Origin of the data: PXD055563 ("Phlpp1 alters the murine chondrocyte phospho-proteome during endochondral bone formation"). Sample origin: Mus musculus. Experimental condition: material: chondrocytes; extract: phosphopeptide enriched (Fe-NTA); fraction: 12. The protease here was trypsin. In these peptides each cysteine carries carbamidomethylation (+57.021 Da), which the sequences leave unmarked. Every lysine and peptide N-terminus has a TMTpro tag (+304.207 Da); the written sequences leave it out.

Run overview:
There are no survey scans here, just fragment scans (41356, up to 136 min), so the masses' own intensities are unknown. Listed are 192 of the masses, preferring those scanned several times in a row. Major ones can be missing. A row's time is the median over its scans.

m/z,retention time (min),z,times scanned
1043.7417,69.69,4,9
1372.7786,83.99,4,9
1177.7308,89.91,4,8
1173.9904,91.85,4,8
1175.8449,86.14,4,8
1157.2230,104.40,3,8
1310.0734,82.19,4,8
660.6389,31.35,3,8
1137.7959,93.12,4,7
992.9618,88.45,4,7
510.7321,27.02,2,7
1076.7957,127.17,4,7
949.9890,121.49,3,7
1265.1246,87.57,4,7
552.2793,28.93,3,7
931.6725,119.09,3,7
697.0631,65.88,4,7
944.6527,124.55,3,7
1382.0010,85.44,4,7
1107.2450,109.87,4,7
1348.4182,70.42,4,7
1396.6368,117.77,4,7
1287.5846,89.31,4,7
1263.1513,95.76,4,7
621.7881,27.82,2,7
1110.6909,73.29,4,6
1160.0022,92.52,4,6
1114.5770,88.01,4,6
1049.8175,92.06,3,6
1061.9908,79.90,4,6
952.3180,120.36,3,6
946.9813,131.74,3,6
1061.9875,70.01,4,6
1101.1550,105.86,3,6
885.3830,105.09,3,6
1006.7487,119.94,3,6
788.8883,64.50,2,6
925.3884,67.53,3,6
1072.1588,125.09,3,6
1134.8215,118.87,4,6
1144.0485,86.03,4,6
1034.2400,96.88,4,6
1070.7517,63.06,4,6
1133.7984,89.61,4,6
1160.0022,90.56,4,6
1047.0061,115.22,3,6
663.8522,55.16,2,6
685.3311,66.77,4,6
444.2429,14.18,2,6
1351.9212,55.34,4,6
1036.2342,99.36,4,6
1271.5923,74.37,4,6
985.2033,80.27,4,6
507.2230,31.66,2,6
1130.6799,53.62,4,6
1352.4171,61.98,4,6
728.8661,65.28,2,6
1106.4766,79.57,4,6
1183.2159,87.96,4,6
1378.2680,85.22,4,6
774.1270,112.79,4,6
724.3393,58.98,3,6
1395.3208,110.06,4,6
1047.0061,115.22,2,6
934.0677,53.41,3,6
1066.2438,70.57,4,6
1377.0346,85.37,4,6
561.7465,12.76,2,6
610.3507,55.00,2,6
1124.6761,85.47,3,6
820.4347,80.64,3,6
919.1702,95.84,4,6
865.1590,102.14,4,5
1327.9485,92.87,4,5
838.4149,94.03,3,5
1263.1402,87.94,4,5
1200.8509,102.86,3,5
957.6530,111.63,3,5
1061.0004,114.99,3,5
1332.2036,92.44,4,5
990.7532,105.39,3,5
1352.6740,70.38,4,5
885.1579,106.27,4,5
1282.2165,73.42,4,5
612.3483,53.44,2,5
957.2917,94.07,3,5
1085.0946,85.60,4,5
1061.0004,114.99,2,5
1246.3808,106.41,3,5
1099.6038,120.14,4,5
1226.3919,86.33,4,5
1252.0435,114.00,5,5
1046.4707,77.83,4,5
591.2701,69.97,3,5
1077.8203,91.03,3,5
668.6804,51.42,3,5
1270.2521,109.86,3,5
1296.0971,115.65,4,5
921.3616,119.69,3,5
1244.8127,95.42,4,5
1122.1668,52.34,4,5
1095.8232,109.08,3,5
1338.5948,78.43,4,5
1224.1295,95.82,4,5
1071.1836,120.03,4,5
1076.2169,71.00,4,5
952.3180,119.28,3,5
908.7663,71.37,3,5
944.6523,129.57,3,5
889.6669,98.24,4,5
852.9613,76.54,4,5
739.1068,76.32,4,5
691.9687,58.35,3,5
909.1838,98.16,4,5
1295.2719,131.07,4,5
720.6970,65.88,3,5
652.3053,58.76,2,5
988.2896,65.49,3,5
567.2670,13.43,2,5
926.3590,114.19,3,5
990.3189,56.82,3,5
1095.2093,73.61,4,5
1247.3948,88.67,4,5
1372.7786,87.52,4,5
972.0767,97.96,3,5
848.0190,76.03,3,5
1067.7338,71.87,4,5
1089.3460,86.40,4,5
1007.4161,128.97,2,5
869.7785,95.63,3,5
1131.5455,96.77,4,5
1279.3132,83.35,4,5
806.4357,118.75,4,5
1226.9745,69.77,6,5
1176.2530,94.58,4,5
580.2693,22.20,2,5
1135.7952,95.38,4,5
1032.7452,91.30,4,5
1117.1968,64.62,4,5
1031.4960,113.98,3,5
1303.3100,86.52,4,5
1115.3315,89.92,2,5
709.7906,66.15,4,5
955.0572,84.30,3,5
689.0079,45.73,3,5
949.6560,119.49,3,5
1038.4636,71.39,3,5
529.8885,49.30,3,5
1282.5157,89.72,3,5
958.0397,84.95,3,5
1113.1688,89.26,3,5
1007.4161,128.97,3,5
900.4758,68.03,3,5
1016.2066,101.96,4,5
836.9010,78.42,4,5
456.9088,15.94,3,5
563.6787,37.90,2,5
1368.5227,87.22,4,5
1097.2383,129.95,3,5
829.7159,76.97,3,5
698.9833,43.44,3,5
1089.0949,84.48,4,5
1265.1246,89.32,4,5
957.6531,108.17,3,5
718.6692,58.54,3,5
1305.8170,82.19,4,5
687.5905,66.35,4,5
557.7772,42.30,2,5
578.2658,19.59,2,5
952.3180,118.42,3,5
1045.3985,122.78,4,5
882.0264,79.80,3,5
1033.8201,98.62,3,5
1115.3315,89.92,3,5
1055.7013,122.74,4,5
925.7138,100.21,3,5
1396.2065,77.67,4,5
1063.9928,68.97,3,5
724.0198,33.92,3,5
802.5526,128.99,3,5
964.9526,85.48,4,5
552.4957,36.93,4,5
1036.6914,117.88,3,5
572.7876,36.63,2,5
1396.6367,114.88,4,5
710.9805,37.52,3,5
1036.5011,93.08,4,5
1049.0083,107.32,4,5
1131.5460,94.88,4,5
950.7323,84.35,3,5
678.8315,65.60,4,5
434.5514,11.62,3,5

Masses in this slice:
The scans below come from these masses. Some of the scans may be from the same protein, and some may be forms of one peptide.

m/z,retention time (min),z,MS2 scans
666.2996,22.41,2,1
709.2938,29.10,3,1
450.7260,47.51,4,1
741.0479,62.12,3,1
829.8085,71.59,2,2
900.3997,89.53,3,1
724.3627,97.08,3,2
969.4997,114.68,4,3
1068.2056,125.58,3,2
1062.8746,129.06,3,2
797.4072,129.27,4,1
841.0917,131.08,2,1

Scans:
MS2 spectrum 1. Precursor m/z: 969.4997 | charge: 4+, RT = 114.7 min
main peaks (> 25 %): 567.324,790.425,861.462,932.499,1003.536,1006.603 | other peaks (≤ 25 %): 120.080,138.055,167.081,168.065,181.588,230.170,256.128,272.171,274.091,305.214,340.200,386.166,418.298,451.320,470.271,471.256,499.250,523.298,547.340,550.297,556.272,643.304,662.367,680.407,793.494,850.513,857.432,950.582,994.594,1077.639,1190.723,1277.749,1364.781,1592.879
Labelled peaks: internal-APS = 256.128 | y(2) = 272.171 | whole tag = 305.214 | internal-DQAA = 386.166 | b(1) = 418.298 | y(4) = 470.271 | internal-PSSGGL = 499.250 | b(2) = 547.340 | y(5)-NH3 = 550.297 | y(5) = 567.324 | b(3) = 662.367 | y(6) = 680.407 | b(4) = 790.425 | y(7) = 793.494 | y(8) = 850.513 | b(5) = 861.462 | b(6) = 932.499 | b(7) = 1003.536 | y(10) = 1006.603 | y(11) = 1077.639 | y(12) = 1190.723 | y(13) = 1277.749 | y(14) = 1364.781
Interpretation: LEDQAAAPSSGGLGSLT[Phospho]PSAAGSTSSLAGVGLLPPTPR
Probability: 30%
Also possible: LEDQAAAPS[Phospho]SGGLGSLTPSAAGSTSSLAGVGLLPPTPR, probability 10%; LEDQAAAPSSGGLGS[Phospho]LTPSAAGSTSSLAGVGLLPPTPR, probability 10%; LEDQAAAPSSGGLGSLTPS[Phospho]AAGSTSSLAGVGLLPPTPR, probability 10%
Source protein: KN motif and ankyrin repeat domain-containing protein 2 (Kank2, Q8BX02), if the peptide is right

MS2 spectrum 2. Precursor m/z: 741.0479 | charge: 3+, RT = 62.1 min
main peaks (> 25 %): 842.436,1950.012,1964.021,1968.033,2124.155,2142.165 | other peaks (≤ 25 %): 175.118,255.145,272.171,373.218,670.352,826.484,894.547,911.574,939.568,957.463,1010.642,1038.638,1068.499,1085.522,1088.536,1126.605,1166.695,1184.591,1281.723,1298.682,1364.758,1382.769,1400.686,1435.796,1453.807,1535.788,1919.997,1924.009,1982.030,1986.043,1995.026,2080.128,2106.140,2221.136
Labelled peaks: y(1) = 175.118 | y(2)-NH3 = 255.145 | y(2) = 272.171 | y(3) = 373.218 | y(6) = 670.352 | b(5)-H3PO4 = 826.484 | y(8) = 842.436 | b(6)-H3PO4 = 939.568 | y(9) = 957.463 | b(7)-H3PO4 = 1038.638 | y(10)-NH3 = 1068.499 | y(10) = 1085.522 | b(8)-H3PO4 = 1166.695 | y(11) = 1184.591 | b(9)-H3PO4 = 1281.723 | b(10)-H3PO4 = 1382.769 | b(11)-H3PO4 = 1453.807 | parent = 2221.136
Interpretation: QRPAS[Phospho]LVQDTAPAETPR
Probability: 99%
Source protein: Heme oxygenase 1 (Hmox1, P14901)

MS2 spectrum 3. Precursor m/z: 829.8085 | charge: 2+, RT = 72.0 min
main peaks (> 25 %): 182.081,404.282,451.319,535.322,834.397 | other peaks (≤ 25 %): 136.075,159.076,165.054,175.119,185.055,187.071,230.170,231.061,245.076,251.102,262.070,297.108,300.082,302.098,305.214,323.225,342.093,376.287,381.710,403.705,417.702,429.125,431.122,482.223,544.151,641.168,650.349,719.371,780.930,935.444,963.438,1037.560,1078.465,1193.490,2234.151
Labelled peaks: imm Y = 136.075 | internal-DA-CO = 159.076 | y(1) = 182.081 | internal-DA = 187.071 | internal-DD = 231.061 | internal-DE = 245.076 | y(2) = 297.108 | internal-DDA = 302.098 | whole tag = 305.214 | a(1) = 376.287 | b(1) = 404.282 | b(2) = 535.322 | b(3) = 650.349 | b(4)-H3PO4 = 719.371 | b(5)-H3PO4 = 834.397 | b(6)-H3PO4 = 963.438 | b(7)-H3PO4 = 1078.465 | b(8)-H3PO4 = 1193.490
Interpretation: VMDS[Phospho]DEDDADY
Probability: 99%
Source protein: Programmed cell death protein 5 (Pdcd5, P56812)

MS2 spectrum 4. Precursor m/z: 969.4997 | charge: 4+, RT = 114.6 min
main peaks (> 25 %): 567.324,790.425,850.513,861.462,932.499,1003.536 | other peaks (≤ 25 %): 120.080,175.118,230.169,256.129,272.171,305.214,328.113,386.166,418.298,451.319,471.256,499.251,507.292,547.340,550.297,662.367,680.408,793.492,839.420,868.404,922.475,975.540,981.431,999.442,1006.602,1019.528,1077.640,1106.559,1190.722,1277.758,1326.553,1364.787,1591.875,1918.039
Labelled peaks: y(1) = 175.118 | internal-APS = 256.129 | y(2) = 272.171 | whole tag = 305.214 | internal-DQAA = 386.166 | b(1) = 418.298 | internal-PSSGGL = 499.251 | b(2) = 547.340 | y(5)-NH3 = 550.297 | y(5) = 567.324 | b(3) = 662.367 | y(6) = 680.408 | b(4) = 790.425 | y(7) = 793.492 | y(8) = 850.513 | b(5) = 861.462 | b(6) = 932.499 | a(7) = 975.540 | b(7) = 1003.536 | y(10) = 1006.602 | y(11) = 1077.640 | y(12) = 1190.722 | y(13) = 1277.758 | y(14) = 1364.787 | y(17)-H3PO4 = 1591.875 | y(21)-H3PO4 = 1918.039
Interpretation: LEDQAAAPSSGGLGSLTPSAAGS[Phospho]TSSLAGVGLLPPTPR
Probability: 40%
Also possible: LEDQAAAPSSGGLGSLTPSAAGST[Phospho]SSLAGVGLLPPTPR, probability 15%; LEDQAAAPSSGGLGSLTPS[Phospho]AAGSTSSLAGVGLLPPTPR, probability 15%; LEDQAAAPSSGGLGSLT[Phospho]PSAAGSTSSLAGVGLLPPTPR, probability 10%
Source protein: KN motif and ankyrin repeat domain-containing protein 2 (Kank2, Q8BX02), if the peptide is right

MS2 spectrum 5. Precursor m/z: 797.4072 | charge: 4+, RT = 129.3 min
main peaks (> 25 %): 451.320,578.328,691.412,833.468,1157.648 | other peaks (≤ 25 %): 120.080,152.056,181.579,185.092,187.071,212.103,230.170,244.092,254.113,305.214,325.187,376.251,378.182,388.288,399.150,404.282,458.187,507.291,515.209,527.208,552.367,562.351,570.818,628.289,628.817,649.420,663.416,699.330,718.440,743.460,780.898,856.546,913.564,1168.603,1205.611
Labelled peaks: imm F = 120.080 | internal-PS = 185.092 | internal-GE = 187.071 | internal-PN = 212.103 | internal-GEG = 244.092 | whole tag = 305.214 | internal-PNI = 325.187 | b(1) = 376.251 | y(1) = 451.320 | internal-PSSGE = 458.187 | b(2) = 507.291 | internal-PSSGEG = 515.209 | y(2) = 552.367 | b(3) = 578.328 | y(3) = 649.420 | a(4) = 663.416 | b(4) = 691.412 | y(4)-H3PO4 = 718.440 | y(5)-H3PO4 = 833.468 | y(8)-H3PO4 = 1157.648 | b(10) = 1205.611
Interpretation: AMALPSSGEGLAFFTFPNIDS[Phospho]PTK
Probability: 90%
Source protein: Heme oxygenase 1 (Hmox1, P14901)

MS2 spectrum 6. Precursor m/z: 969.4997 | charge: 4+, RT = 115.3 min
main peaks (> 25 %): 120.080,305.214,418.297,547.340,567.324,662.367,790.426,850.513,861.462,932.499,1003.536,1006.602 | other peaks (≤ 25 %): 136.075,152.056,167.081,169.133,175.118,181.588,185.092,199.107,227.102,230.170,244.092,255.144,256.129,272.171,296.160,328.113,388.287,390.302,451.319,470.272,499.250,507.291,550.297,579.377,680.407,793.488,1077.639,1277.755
Labelled peaks: internal-PS-H2O = 167.081 | y(1) = 175.118 | internal-PS = 185.092 | internal-PT = 199.107 | internal-DQ = 244.092 | y(2)-NH3 = 255.144 | internal-APS = 256.129 | y(2) = 272.171 | internal-PPT = 296.160 | whole tag = 305.214 | a(1) = 390.302 | b(1) = 418.297 | y(4) = 470.272 | internal-PSSGGL = 499.250 | b(2) = 547.340 | y(5)-NH3 = 550.297 | y(5) = 567.324 | b(3) = 662.367 | y(6) = 680.407 | b(4) = 790.426 | y(7) = 793.488 | y(8) = 850.513 | b(5) = 861.462 | b(6) = 932.499 | b(7) = 1003.536 | y(10) = 1006.602 | y(11) = 1077.639 | y(13) = 1277.755
Interpretation: LEDQAAAPSSGGLGSLT[Phospho]PSAAGSTSSLAGVGLLPPTPR
Probability: 25%
Also possible: LEDQAAAPS[Phospho]SGGLGSLTPSAAGSTSSLAGVGLLPPTPR, probability 10%; LEDQAAAPSS[Phospho]GGLGSLTPSAAGSTSSLAGVGLLPPTPR, probability 10%; LEDQAAAPSSGGLGS[Phospho]LTPSAAGSTSSLAGVGLLPPTPR, probability 10%
Source protein: KN motif and ankyrin repeat domain-containing protein 2 (Kank2, Q8BX02), if the peptide is right

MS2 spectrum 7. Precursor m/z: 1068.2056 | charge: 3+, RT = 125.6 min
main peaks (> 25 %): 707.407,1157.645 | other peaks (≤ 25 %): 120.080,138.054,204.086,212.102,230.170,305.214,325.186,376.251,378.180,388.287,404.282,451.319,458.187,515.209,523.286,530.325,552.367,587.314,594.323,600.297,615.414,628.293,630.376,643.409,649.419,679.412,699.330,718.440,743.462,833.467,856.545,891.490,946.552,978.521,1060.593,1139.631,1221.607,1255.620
Compared with scan 5, this peptide measures about 16.00 Da heavier. Shared peaks include scan 5's b(1), y(1), y(2) and y(3). Moved by the same mass: that scan's b(2) to 523.286, b(3) to 594.323, b(4) to 707.407, b(10) to 1221.607.
Labelled peaks: imm F = 120.080 | internal-PN = 212.102 | whole tag = 305.214 | internal-PNI = 325.186 | b(1) = 376.251 | y(1) = 451.319 | internal-PSSGE = 458.187 | internal-PSSGEG = 515.209 | b(2) = 523.286 | b(3)-CH4SO = 530.325 | y(2) = 552.367 | b(3) = 594.323 | b(4)-CH4SO = 643.409 | y(3) = 649.419 | a(4) = 679.412 | b(4) = 707.407 | y(4)-H3PO4 = 718.440 | y(5)-H3PO4 = 833.467 | b(6) = 891.490 | y(6)-H3PO4 = 946.552 | b(7) = 978.521 | y(7)-H3PO4 = 1060.593 | y(8)-H3PO4 = 1157.645 | b(10) = 1221.607 | y(8) = 1255.620
Interpretation: AM[Oxidation]ALPSSGEGLAFFTFPNIDS[Phospho]PTK
Probability: 99%
Source protein: Heme oxygenase 1 (Hmox1, P14901)

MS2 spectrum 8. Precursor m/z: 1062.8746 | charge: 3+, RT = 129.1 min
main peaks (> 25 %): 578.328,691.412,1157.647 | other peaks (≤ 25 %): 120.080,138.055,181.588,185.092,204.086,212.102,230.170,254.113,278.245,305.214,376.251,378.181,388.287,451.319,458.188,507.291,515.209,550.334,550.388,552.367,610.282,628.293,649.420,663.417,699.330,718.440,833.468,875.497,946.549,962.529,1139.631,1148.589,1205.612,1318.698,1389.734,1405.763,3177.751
Same neutral mass as scan 5, in a different charge state and at about the same time. Recurring here: that scan's b(1), b(2), b(3), b(4), b(10), y(1), y(2) and y(3).
Labelled peaks: imm F = 120.080 | internal-PS = 185.092 | internal-PN = 212.102 | whole tag = 305.214 | b(1) = 376.251 | y(1) = 451.319 | internal-PSSGE = 458.188 | b(2) = 507.291 | internal-PSSGEG = 515.209 | a(3) = 550.334 | y(2) = 552.367 | b(3) = 578.328 | y(3) = 649.420 | a(4) = 663.417 | b(4) = 691.412 | y(4)-H3PO4 = 718.440 | y(5)-H3PO4 = 833.468 | b(6) = 875.497 | y(6)-H3PO4 = 946.549 | b(7) = 962.529 | b(9) = 1148.589 | y(8)-H3PO4 = 1157.647 | b(10) = 1205.612 | b(11) = 1318.698 | b(12) = 1389.734 | y(10)-H3PO4 = 1405.763
Interpretation: AMALPSSGEGLAFFTFPNIDS[Phospho]PTK
Probability: 99%
Source protein: Heme oxygenase 1 (Hmox1, P14901)

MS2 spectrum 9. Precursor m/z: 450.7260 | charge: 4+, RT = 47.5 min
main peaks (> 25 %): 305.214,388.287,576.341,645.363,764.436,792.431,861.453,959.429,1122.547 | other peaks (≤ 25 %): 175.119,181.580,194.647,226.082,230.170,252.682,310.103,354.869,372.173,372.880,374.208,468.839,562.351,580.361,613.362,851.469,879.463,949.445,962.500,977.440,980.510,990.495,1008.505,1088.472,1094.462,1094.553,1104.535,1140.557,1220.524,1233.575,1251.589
Labelled peaks: whole tag = 305.214 | b(3)^2 = 372.173 | y(2)-H2O = 562.351 | b(2) = 576.341 | y(2) = 580.361 | b(3)-H3PO4 = 645.363 | b(4)-H3PO4 = 792.431 | b(5)-H3PO4 = 879.463 | a(5) = 949.445 | b(5)-H2O = 959.429 | b(5) = 977.440 | b(6)-H3PO4 = 1008.505 | b(6)-H2O = 1088.472 | b(7)-H3PO4 = 1122.547 | b(7) = 1220.524 | b(8)-H3PO4 = 1251.589
Interpretation: RDS[Phospho]FSENEK
Probability: 98%
Source protein: Pre-mRNA-splicing factor CWC22 homolog (Cwc22, Q8C5N3)

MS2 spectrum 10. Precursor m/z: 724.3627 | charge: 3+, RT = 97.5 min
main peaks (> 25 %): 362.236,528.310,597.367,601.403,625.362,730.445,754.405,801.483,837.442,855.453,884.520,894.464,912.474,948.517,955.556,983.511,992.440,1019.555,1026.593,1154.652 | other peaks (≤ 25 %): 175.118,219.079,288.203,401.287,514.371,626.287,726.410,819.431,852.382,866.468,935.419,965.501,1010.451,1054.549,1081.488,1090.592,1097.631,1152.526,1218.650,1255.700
Labelled peaks: y(1) = 175.118 | internal-AM[Oxidation] = 219.079 | y(2) = 288.203 | b(1) = 362.236 | y(3) = 401.287 | y(4) = 514.371 | b(3)-H3PO4 = 528.310 | y(5) = 601.403 | b(4)-H3PO4 = 625.362 | b(3) = 626.287 | y(6) = 730.445 | b(5)-H3PO4 = 754.405 | y(7) = 801.483 | b(5) = 852.382 | b(6)-H3PO4 = 855.453 | y(8)-CH4SO = 884.520 | b(7)-H3PO4 = 912.474 | b(6)-H2O = 935.419 | y(8) = 948.517 | y(9)-CH4SO = 955.556 | b(8)-H3PO4 = 983.511 | b(7)-H2O = 992.440 | b(7) = 1010.451 | y(9) = 1019.555 | y(10)-CH4SO = 1026.593 | b(9)-H3PO4 = 1054.549 | b(8) = 1081.488 | y(10) = 1090.592 | y(11)-CH4SO = 1097.631 | b(9) = 1152.526 | y(12)-CH4SO = 1154.652 | y(12) = 1218.650 | y(13)-CH4SO = 1255.700
Interpretation: GPS[Phospho]PETGAAAM[Oxidation]AESIIIR
Probability: 99%
Source protein: Nuclear protein localization protein 4 homolog (Nploc4, A0A991EQV5)

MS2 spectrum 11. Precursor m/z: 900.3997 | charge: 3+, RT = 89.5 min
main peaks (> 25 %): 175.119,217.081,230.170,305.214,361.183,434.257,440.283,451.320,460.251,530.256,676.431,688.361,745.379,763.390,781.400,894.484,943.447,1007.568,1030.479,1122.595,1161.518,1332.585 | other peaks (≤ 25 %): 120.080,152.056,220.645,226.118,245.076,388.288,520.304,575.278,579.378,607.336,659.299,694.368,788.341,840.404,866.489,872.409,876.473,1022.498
Labelled peaks: y(1) = 175.119 | whole tag = 305.214 | y(3) = 361.183 | y(4) = 460.251 | b(2) = 520.304 | y(5) = 575.278 | b(3) = 607.336 | y(6) = 688.361 | b(4) = 694.368 | b(5)-H2O = 763.390 | b(5) = 781.400 | a(6) = 866.489 | y(8)-H3PO4 = 872.409 | b(6)-H2O = 876.473 | b(6) = 894.484 | y(9)-H3PO4 = 943.447 | b(7) = 1007.568 | y(10)-H3PO4 = 1030.479 | b(8) = 1122.595 | y(11)-H3PO4 = 1161.518 | y(13)-H3PO4 = 1332.585
Interpretation: SQSSSLLDM[Oxidation]GNMSAS[Phospho]DLDVADR
Probability: 98%
Source protein: Exocyst complex component 1 (Exoc1, Q5PPR2)

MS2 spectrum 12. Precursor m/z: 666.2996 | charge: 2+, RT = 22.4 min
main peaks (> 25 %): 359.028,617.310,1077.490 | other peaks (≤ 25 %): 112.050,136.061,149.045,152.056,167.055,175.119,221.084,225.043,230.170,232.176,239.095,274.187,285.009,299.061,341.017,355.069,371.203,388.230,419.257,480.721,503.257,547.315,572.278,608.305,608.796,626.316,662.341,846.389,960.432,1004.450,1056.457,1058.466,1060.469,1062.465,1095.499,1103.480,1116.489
Labelled peaks: y(1) = 175.119 | y(2) = 274.187 | y(3)-NH3 = 371.203 | y(3) = 388.230 | b(1) = 419.257 | y(4) = 503.257 | b(2) = 547.315 | y(5)-H3PO4 = 572.278 | parent-H3PO4^2 = 617.310 | b(3) = 662.341 | b(5)-H3PO4 = 846.389 | b(6)-H3PO4 = 960.432
Interpretation: NQDS[Phospho]DNVR
Probability: 99%
Source protein: Pre-mRNA-splicing factor CWC22 homolog (Cwc22, Q8C5N3)

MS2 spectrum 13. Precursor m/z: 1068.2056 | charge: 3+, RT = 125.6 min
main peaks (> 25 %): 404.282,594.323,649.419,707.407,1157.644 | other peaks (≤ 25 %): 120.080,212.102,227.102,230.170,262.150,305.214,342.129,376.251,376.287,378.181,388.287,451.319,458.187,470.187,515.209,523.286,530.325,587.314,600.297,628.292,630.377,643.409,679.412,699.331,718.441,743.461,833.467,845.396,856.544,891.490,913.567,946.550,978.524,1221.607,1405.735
Same precursor as scan 7 and at about the same time. Shared peaks include that scan's b(2), b(3), b(4), b(6), b(7), b(10), y(1) and y(3).
Labelled peaks: imm F = 120.080 | internal-PN = 212.102 | whole tag = 305.214 | b(1) = 376.251 | y(1) = 451.319 | internal-PSSGE = 458.187 | internal-PSSGEG = 515.209 | b(2) = 523.286 | b(3)-CH4SO = 530.325 | b(3) = 594.323 | b(4)-CH4SO = 643.409 | y(3) = 649.419 | a(4) = 679.412 | b(4) = 707.407 | y(4)-H3PO4 = 718.441 | y(5)-H3PO4 = 833.467 | b(6) = 891.490 | y(6)-H3PO4 = 946.550 | b(7) = 978.524 | y(8)-H3PO4 = 1157.644 | b(10) = 1221.607 | b(12) = 1405.735
Interpretation: AM[Oxidation]ALPSSGEGLAFFTFPNIDS[Phospho]PTK
Probability: 99%
Source protein: Heme oxygenase 1 (Hmox1, P14901)

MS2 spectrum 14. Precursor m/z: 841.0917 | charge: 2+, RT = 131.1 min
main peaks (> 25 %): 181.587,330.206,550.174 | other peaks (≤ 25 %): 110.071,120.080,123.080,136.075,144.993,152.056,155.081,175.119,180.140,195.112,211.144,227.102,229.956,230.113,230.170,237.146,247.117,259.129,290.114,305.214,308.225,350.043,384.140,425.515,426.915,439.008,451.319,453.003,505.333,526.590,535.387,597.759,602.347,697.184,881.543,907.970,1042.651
Labelled peaks: -
Interpretation: no peptide assigned

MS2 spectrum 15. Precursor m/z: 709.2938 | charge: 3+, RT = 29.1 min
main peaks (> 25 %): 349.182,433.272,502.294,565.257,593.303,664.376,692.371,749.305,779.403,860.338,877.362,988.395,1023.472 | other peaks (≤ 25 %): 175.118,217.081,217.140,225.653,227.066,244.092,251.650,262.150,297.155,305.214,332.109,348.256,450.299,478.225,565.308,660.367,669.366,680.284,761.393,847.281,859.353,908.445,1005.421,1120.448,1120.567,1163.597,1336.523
Labelled peaks: y(1) = 175.118 | internal-SE = 217.081 | internal-DQ = 244.092 | y(2) = 262.150 | whole tag = 305.214 | internal-SED = 332.109 | y(3) = 349.182 | b(1) = 433.272 | y(4) = 478.225 | y(5) = 565.257 | a(2) = 565.308 | b(2) = 593.303 | a(3) = 664.376 | y(6) = 680.284 | b(3) = 692.371 | y(7)-H3PO4 = 749.305 | b(4)-H2O = 761.393 | b(4) = 779.403 | y(7) = 847.281 | y(8)-H3PO4 = 877.362 | b(5) = 908.445 | y(9)-H3PO4 = 1005.421 | b(6) = 1023.472 | y(10)-H3PO4 = 1120.448 | y(12)-H3PO4 = 1336.523
Interpretation: QCVSEDQQS[Phospho]DSESSR
Probability: 99%
Source protein: T-complex protein 11-like protein 2 (Tcp11l2, Q8K1H7)

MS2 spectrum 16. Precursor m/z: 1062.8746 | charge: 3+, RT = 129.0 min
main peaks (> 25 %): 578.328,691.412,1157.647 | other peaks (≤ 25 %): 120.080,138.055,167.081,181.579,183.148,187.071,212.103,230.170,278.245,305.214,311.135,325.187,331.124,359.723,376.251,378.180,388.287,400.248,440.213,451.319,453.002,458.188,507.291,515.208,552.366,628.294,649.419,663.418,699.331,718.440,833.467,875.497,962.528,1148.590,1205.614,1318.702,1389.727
Same precursor as scan 8 and at about the same time. Recurring here: scan 8's b(7), b(9), b(10), b(11), b(12), y(1), y(2) and y(3).
Labelled peaks: imm F = 120.080 | internal-GE = 187.071 | internal-PN = 212.103 | whole tag = 305.214 | internal-PNI = 325.187 | internal-SGEG = 331.124 | y(4)-H3PO4^2 = 359.723 | b(1) = 376.251 | internal-PNID = 440.213 | y(1) = 451.319 | internal-PSSGE = 458.188 | b(2) = 507.291 | internal-PSSGEG = 515.208 | y(2) = 552.366 | b(3) = 578.328 | y(3) = 649.419 | a(4) = 663.418 | b(4) = 691.412 | y(4)-H3PO4 = 718.440 | y(5)-H3PO4 = 833.467 | b(6) = 875.497 | b(7) = 962.528 | b(9) = 1148.590 | y(8)-H3PO4 = 1157.647 | b(10) = 1205.614 | b(11) = 1318.702 | b(12) = 1389.727
Interpretation: AMALPSSGEGLAFFTFPNIDS[Phospho]PTK
Probability: 99%
Source protein: Heme oxygenase 1 (Hmox1, P14901)

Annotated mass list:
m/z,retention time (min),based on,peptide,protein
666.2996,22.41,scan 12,NQDS[Phospho]DNVR,Cwc22
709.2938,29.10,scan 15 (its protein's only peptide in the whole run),QCVSEDQQS[Phospho]DSESSR,Tcp11l2 (rests on one peptide)
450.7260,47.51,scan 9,RDS[Phospho]FSENEK,Cwc22
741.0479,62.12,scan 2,QRPAS[Phospho]LVQDTAPAETPR,Hmox1
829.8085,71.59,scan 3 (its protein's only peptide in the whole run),VMDS[Phospho]DEDDADY,Pdcd5 (rests on one peptide)
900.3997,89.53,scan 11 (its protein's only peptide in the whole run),SQSSSLLDM[Oxidation]GNMSAS[Phospho]DLDVADR,Exoc1 (rests on one peptide)
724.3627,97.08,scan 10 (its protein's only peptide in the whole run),GPS[Phospho]PETGAAAM[Oxidation]AESIIIR,Nploc4 (rests on one peptide)
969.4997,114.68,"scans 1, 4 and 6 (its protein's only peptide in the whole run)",LEDQAAAPSSGGLGSLTPSAAGS[Phospho]TSSLAGVGLLPPTPR (only a guess),"Kank2, if the peptide is right (rests on one peptide)"
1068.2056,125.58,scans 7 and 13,AM[Oxidation]ALPSSGEGLAFFTFPNIDS[Phospho]PTK,Hmox1
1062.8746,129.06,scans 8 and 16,AMALPSSGEGLAFFTFPNIDS[Phospho]PTK,Hmox1
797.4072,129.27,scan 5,AMALPSSGEGLAFFTFPNIDS[Phospho]PTK,Hmox1
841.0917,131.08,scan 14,unlabelled,-

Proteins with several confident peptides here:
- Scans 2, 5, 7, 8, 13 and 16: 2 peptides of Heme oxygenase 1 (Hmox1, P14901). These scans cover residues 154-177 and 238-254 of its 289 residues.
- Scans 9 and 12: 2 peptides of Pre-mRNA-splicing factor CWC22 homolog (Cwc22, Q8C5N3). These scans cover residues 827-835 and 840-847 of its 908 residues.